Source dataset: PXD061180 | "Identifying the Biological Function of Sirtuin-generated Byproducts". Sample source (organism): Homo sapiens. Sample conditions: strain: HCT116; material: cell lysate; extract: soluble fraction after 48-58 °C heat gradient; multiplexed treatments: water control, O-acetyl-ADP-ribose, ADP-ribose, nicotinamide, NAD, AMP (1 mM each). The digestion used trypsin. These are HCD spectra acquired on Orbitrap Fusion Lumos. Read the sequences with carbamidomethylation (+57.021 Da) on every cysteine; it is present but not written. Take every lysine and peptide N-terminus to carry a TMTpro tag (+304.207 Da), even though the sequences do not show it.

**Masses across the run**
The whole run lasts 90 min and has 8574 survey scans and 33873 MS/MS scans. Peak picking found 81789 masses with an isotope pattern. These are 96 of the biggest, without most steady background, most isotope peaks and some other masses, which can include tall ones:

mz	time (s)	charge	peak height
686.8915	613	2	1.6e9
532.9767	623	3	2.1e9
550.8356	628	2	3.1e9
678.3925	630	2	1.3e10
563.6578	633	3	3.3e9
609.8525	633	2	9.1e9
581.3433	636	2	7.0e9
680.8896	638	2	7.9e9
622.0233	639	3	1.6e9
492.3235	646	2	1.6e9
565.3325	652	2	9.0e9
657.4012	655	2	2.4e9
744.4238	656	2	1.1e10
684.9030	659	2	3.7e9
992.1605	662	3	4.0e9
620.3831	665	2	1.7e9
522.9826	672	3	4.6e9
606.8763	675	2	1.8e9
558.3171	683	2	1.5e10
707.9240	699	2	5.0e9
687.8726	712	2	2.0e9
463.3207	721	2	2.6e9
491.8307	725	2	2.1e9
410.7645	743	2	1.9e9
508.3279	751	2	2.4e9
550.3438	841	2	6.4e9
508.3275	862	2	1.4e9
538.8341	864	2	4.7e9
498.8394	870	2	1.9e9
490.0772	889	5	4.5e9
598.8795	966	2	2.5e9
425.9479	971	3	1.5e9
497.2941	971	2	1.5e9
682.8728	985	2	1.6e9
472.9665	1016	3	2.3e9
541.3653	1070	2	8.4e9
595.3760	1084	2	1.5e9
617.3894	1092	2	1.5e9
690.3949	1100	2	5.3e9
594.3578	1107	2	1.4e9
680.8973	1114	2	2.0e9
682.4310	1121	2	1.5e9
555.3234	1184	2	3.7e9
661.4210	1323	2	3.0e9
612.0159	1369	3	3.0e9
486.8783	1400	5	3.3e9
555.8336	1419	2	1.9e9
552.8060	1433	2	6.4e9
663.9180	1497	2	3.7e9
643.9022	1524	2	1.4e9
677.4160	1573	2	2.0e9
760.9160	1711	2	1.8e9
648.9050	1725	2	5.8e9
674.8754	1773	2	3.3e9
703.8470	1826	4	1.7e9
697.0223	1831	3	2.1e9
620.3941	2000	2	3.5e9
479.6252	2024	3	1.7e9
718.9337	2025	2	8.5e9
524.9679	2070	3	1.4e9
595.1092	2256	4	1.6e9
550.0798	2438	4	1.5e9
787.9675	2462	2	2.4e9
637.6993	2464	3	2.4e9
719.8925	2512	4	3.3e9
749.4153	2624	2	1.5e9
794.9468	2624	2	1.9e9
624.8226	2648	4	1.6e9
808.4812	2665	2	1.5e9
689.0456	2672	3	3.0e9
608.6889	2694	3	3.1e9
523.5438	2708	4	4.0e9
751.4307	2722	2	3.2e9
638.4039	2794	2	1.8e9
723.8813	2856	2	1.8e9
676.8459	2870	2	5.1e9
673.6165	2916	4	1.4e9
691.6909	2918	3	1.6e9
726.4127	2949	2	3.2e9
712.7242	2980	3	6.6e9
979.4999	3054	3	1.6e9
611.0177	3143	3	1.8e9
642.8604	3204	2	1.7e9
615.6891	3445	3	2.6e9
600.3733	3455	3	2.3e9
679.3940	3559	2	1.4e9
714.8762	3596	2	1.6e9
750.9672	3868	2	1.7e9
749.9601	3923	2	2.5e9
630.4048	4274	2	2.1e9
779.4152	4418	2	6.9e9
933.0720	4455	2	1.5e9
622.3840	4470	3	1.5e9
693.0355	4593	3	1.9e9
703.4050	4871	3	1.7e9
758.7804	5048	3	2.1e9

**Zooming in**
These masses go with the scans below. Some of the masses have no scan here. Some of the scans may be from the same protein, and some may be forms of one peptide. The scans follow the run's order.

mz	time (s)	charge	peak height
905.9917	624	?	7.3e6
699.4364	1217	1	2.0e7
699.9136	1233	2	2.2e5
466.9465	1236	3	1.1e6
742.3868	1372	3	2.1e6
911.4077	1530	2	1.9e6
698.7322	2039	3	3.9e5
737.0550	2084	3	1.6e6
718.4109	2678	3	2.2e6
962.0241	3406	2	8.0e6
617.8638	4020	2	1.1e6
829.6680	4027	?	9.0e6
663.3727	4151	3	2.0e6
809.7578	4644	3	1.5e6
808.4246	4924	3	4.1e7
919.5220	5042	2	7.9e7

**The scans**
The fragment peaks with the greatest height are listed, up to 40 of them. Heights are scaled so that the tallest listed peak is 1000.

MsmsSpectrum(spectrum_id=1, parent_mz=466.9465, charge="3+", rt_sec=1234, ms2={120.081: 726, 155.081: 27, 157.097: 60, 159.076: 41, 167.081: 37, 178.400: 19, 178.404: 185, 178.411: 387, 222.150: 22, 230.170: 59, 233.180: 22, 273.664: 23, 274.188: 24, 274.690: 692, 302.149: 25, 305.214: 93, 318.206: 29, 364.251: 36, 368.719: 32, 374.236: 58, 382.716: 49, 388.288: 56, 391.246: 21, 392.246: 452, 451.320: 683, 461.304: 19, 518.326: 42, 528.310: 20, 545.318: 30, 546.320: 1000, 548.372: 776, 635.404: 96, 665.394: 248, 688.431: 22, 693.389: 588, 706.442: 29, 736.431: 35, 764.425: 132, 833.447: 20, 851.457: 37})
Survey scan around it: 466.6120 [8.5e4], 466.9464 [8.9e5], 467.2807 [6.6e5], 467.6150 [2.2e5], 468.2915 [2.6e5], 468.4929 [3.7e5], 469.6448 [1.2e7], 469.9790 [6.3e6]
Fragment annotation:
y1 451.320
y2 548.372
y2(2+) 274.690
y3 635.404
y3(2+) 318.206
y4 706.442
b1 392.246
b3 546.320
b4 693.389
b5 764.425
b6 851.457
y4-H2O 688.431
b3-H2O 528.310
b6-H2O 833.447
a1 364.251
a2 461.304
a3 518.326
a4 665.394
a5 736.431
int. PG 155.081
int. AS 159.076
int. PGF 302.149
imm. F 120.081
tag ion 305.214
Candidate: SPGFASPK
Confidence in the match: 0.99

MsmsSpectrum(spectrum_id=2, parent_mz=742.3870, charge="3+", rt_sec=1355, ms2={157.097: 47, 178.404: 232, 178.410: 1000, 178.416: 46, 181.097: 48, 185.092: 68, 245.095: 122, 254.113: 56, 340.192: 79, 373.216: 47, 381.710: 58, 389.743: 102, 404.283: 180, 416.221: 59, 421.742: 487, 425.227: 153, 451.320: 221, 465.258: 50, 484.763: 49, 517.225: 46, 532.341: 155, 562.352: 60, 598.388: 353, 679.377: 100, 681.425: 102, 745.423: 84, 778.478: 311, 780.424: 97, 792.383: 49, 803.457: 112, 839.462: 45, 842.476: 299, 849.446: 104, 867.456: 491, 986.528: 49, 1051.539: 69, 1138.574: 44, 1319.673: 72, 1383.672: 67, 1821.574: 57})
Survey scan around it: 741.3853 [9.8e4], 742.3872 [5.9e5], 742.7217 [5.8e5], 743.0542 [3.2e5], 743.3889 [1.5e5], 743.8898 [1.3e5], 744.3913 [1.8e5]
Fragment annotation:
y1 451.320
y2 598.388
y3 745.423
y3(2+) 373.216
y4 842.476
y4(2+) 421.742
y5(2+) 465.258
y6 986.528
b1 404.283
b2 532.341
b3 679.377
b4 780.424
b5 867.456
b7 1051.539
b8 1138.574
b11 1383.672
y3-CH4SO 681.425
y4-CH4SO 778.478
y4-CH4SO(2+) 389.743
y6-H2O(2+) 484.763
b5-CH4SO 803.457
b5-H2O 849.446
b11-CH4SO 1319.673
a5 839.462
int. SP-CO 157.097
int. SP 185.092
int. PM(+15.99) 245.095
int. PSSTGS 517.225
Candidate: VQM(+15.99)TSPSSTGSPM(+15.99)FK
Confidence in the match: 0.99

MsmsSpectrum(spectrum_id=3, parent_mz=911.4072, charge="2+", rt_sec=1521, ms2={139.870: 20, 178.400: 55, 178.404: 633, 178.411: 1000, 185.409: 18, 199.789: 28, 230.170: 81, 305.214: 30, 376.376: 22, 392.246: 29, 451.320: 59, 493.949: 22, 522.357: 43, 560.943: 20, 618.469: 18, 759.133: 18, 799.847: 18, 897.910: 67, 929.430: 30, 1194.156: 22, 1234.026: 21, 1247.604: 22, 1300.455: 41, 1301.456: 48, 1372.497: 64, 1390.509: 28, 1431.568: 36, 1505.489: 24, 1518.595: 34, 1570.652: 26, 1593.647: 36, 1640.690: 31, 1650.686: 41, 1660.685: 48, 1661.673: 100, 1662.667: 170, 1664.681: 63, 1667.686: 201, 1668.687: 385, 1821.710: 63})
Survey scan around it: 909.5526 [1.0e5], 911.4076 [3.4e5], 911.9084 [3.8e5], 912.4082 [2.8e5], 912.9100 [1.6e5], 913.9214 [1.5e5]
Fragment annotation: nothing assigned
Candidate: none found

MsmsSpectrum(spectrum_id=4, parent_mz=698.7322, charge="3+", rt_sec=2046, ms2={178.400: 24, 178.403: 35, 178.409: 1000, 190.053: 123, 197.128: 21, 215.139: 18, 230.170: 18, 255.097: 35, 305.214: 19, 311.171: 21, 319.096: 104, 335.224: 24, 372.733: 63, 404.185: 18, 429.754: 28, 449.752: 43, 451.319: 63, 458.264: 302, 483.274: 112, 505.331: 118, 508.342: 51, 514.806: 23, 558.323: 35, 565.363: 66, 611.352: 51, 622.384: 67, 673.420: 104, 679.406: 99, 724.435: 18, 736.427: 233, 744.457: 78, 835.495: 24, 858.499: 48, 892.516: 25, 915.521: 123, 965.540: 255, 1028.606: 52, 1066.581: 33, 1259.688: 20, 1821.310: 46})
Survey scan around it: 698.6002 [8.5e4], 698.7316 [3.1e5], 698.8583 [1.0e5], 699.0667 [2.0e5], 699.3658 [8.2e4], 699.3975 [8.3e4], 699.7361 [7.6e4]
Fragment annotation:
y1 451.319
y2 508.342
y3 565.363
y4 622.384
y5 679.406
y6 736.427
y7 835.495
y8 892.516
y10 1066.581
b2 505.331
b4 673.420
b5 744.457
b6 858.499
b7 915.521
b8 1028.606
b11 1259.688
tag ion 305.214
Candidate: SLPAANGLSSGVGGGGGK
Confidence in the match: 0.99

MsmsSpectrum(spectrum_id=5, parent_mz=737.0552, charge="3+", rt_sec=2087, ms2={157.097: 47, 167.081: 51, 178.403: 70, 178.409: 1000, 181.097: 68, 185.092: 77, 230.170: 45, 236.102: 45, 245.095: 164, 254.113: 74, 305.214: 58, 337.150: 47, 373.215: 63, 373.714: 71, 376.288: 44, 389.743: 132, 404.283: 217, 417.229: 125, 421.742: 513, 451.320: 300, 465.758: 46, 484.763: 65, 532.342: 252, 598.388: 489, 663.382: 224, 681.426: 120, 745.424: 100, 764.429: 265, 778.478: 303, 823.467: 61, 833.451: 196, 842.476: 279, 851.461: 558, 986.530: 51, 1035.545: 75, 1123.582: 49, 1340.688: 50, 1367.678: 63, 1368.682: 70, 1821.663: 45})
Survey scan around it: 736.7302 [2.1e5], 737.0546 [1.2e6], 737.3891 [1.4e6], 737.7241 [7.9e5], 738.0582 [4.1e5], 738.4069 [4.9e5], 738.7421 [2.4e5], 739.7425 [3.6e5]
Against scan 2, this peptide measures about 16.00 Da lighter. The peaks in common include scan 2's b2, y1, y2, y3, y3(2+), y4, y4(2+) and y6. Shifted by that mass: scan 2's b3 to 663.382, b4 to 764.429, b5 to 851.461, b7 to 1035.545, b11 to 1367.678.
Fragment annotation:
y1 451.320
y2 598.388
y3 745.424
y3(2+) 373.215
y4 842.476
y4(2+) 421.742
y6 986.530
b1 404.283
b2 532.342
b3 663.382
b4 764.429
b5 851.461
b7 1035.545
b11 1367.678
y3-CH4SO 681.426
y4-CH4SO 778.478
y4-CH4SO(2+) 389.743
y6-H2O(2+) 484.763
y10-H2O 1340.688
b5-H2O 833.451
a1 376.288
a5 823.467
int. SP-CO 157.097
int. SP-H2O 167.081
int. SP 185.092
int. PM(+15.99) 245.095
tag ion 305.214
b11 iso1 1368.682
Candidate: VQMTSPSSTGSPM(+15.99)FK
Confidence in the match: 0.99

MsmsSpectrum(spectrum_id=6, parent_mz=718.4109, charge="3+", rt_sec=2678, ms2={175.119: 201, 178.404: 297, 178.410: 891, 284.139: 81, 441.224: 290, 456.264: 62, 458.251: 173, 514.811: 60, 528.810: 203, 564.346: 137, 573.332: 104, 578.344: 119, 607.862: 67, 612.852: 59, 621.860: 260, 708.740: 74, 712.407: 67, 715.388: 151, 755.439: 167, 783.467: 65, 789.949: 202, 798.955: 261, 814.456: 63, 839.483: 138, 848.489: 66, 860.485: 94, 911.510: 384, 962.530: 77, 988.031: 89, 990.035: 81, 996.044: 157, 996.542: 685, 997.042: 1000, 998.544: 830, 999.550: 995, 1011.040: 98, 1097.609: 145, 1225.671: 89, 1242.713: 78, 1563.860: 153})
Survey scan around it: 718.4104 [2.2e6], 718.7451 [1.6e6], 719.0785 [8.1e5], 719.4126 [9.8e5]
Fragment annotation:
y1 175.119
y3 458.251
y6 715.388
y7 814.456
y8 911.510
y9 998.544
y10 1097.609
y11 1225.671
y14 1563.860
y15(2+) 860.485
b6(2+) 528.810
b7(2+) 578.344
b8 1242.713
b8(2+) 621.860
b11(2+) 755.439
b12(2+) 798.955
b13(2+) 848.489
y3-NH3 441.224
b2-NH3 573.332
b4-NH3 783.467
b8-H2O(2+) 612.852
b12-H2O(2+) 789.949
b13-H2O(2+) 839.483
prec-H2O(3+) 712.407
int. PW 284.139
y9 iso1 999.550
Candidate: ERPLQQVSPVASVPWR
Confidence in the match: 0.99

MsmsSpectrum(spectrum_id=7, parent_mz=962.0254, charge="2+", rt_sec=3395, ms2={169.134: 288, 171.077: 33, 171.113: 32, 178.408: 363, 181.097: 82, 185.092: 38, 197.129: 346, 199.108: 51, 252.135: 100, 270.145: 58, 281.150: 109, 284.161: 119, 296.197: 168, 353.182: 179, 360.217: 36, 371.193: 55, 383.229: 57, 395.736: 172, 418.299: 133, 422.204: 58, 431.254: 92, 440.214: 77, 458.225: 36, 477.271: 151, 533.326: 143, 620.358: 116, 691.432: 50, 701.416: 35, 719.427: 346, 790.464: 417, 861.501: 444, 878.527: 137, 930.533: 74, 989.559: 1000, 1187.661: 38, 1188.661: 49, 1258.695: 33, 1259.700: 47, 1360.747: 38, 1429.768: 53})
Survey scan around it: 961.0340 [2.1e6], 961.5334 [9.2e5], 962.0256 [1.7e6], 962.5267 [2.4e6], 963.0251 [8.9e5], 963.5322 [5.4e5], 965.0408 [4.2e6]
Fragment annotation:
y2 281.150
y4 477.271
b1 418.299
b2 533.326
b3 620.358
b4 719.427
b5 790.464
b6 861.501
b7 989.559
b9 1187.661
b10 1258.695
b4-H2O 701.416
a4 691.432
int. PV-CO 169.134
int. VA 171.113
int. PT-H2O 181.097
int. SP 185.092
int. PV 197.129
int. PT 199.108
int. PTA-H2O 252.135
int. PTA 270.145
int. SPV 284.161
int. PVV 296.197
int. PTAT 371.193
int. SPVV 383.229
int. PTATS 458.225
b9 iso1 1188.661
b10 iso1 1259.700
Candidate: IDSVAAQPTATSPVVY
Confidence in the match: 0.99

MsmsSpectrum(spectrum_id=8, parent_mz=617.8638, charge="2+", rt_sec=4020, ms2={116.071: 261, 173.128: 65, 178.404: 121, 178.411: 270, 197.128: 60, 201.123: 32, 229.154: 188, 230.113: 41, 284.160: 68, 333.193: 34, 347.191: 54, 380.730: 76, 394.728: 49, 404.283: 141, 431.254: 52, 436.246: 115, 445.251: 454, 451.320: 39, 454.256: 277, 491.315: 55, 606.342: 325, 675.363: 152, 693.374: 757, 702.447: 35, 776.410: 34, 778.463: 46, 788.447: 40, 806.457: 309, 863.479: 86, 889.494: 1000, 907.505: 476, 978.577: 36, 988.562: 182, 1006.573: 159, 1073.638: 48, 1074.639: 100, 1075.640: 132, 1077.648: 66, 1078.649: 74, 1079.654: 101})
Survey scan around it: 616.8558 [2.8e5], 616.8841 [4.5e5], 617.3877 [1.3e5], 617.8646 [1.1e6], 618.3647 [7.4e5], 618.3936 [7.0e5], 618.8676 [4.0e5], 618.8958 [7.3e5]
Fragment annotation:
y1 116.071
y2 229.154
b1 404.283
b2 491.315
b3 606.342
b4 693.374
b5 806.457
b6 907.505
b7 1006.573
b4-H2O 675.363
b5-H2O 788.447
b6-H2O 889.494
b7-H2O 988.562
a5 778.463
a7 978.577
int. SI-CO 173.128
int. SI 201.123
Candidate: VSDSITVLP
Confidence in the match: 0.99

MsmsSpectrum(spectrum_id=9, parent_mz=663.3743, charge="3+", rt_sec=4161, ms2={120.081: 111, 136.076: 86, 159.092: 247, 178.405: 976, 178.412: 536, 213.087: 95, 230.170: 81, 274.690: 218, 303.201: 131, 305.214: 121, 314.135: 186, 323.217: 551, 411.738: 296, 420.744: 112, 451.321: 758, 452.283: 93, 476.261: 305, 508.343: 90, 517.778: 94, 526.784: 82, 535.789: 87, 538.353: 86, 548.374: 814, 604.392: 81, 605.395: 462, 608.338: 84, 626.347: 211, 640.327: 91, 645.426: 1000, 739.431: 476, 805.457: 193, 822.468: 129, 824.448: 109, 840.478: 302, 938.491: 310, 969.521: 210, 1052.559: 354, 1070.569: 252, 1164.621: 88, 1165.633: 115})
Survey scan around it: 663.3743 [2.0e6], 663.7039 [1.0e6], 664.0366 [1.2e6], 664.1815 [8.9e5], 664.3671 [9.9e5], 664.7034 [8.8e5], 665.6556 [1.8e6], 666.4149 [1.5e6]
Fragment annotation:
y1 451.321
y2 548.374
y2(2+) 274.690
y3 645.426
y3(2+) 323.217
y4 805.457
b1 452.283
b3 626.347
b4 739.431
b5 840.478
b6 969.521
b7 1070.569
b3-H2O 608.338
b5-H2O 822.468
b7-H2O 1052.559
b8-H2O 1165.633
imm. F 120.081
tag ion 305.214
Candidate: FSSLTETLCPPK
Confidence in the match: 0.99

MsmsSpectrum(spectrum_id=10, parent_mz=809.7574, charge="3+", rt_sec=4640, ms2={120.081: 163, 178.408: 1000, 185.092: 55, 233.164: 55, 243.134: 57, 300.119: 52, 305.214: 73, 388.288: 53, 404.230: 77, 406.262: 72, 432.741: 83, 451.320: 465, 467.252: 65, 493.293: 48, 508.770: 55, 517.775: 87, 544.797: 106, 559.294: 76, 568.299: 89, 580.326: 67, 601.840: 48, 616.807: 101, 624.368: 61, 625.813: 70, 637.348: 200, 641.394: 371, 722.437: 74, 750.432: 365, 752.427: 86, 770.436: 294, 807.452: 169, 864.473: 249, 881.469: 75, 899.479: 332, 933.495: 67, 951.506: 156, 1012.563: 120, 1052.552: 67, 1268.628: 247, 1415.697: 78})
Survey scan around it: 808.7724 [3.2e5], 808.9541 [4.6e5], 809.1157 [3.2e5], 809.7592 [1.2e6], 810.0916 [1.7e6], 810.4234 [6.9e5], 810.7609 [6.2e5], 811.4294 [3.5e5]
Fragment annotation:
y1 451.320
y2 641.394
y3 770.436
y4 899.479
y5 1012.563
b1 406.262
b2 493.293
b3 580.326
b4 637.348
b5 750.432
b6 807.452
b7 864.473
b8 951.506
b9 1052.552
b11 1268.628
b12 1415.697
y2-NH3 624.368
y3-H2O 752.427
y4-H2O 881.469
b8-H2O 933.495
a5 722.437
int. LE 243.134
imm. F 120.081
tag ion 305.214
Candidate: TSSGLGGSTTDFLEEW(+3.99)K
Confidence in the match: 0.90

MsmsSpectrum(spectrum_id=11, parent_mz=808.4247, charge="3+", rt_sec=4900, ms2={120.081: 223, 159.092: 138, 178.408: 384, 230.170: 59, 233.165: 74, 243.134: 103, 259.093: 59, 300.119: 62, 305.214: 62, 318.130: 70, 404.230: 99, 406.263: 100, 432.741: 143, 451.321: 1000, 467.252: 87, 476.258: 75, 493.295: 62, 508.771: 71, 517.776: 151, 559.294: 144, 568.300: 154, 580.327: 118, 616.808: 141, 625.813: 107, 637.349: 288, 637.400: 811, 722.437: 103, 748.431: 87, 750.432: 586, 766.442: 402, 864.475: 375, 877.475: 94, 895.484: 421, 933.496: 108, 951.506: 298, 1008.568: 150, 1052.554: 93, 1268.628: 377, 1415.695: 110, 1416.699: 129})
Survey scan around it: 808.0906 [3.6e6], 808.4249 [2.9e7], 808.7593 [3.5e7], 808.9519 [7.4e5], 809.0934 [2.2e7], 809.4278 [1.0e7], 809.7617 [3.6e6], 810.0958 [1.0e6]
Against scan 10, this peptide measures about 4.00 Da lighter. Shared peaks include that scan's b4, b5, b7, b8, b9, b11, b12 and y1. Shifted by that mass: that scan's y2 to 637.400, y3 to 766.442, y4 to 895.484, y5 to 1008.568.
Fragment annotation:
y1 451.321
y2 637.400
y3 766.442
y4 895.484
y5 1008.568
b1 406.263
b2 493.295
b3 580.327
b4 637.349
b5 750.432
b7 864.475
b8 951.506
b9 1052.554
b11 1268.628
b12 1415.695
y3-H2O 748.431
y4-H2O 877.475
b8-H2O 933.496
a5 722.437
int. LE 243.134
int. EE 259.093
int. TTD-H2O 300.119
int. TTD 318.130
imm. F 120.081
imm. W 159.092
tag ion 305.214
b12 iso1 1416.699
Candidate: TSSGLGGSTTDFLEEWK
Confidence in the match: 0.99

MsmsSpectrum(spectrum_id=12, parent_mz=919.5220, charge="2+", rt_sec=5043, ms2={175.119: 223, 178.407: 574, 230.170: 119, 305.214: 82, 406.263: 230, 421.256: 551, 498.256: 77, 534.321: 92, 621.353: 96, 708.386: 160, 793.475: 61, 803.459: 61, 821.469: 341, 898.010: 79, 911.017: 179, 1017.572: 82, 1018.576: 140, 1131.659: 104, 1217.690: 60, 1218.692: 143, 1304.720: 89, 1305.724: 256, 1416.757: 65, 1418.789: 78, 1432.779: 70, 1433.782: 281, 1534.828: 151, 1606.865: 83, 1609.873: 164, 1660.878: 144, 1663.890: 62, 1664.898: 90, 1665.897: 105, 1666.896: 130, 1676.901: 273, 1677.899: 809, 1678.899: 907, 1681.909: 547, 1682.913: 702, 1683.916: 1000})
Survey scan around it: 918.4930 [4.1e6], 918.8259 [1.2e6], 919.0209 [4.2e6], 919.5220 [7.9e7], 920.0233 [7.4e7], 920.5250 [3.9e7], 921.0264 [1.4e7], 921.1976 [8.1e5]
Fragment annotation:
y1 175.119
y3 421.256
y11 1217.690
y12 1304.720
y13 1432.779
b1 406.263
b2 534.321
b3 621.353
b4 708.386
b5 821.469
b5-H2O 803.459
a5 793.475
int. PALTD 498.256
tag ion 305.214
Candidate: TQSSLVPALTDFVR
Confidence in the match: 0.99

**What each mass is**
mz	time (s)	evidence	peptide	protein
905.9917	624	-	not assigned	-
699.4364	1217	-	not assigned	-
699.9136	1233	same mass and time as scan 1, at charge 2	SPGFASPK	NUP153
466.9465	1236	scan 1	SPGFASPK	NUP153
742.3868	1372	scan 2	VQM(+15.99)TSPSSTGSPM(+15.99)FK	NUP153
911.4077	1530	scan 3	not assigned	-
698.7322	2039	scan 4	SLPAANGLSSGVGGGGGK	NUP153
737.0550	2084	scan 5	VQMTSPSSTGSPM(+15.99)FK	NUP153
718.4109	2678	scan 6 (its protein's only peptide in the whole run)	ERPLQQVSPVASVPWR	KIAA1671 (rests on one peptide)
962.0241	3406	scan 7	IDSVAAQPTATSPVVY	NUP153
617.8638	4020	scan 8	VSDSITVLP	CUTA
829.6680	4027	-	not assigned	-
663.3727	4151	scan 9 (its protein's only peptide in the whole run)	FSSLTETLCPPK	LYSMD3 (rests on one peptide)
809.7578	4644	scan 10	TSSGLGGSTTDFLEEW(+3.99)K	PAWR
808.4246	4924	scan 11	TSSGLGGSTTDFLEEWK	PAWR
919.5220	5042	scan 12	TQSSLVPALTDFVR	CUTA

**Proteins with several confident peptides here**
- Scans 1, 2, 4, 5 and 7: 4 peptides of Nuclear pore complex protein Nup153 (NUP153, P49790). These scans cover residues 431-448, 512-526 and 614-637 of its 1475 residues.
- Scans 8 and 12: 2 peptides of Protein CutA (CUTA, O60888). These scans cover residues 125-138 and 171-179 of its 179 residues.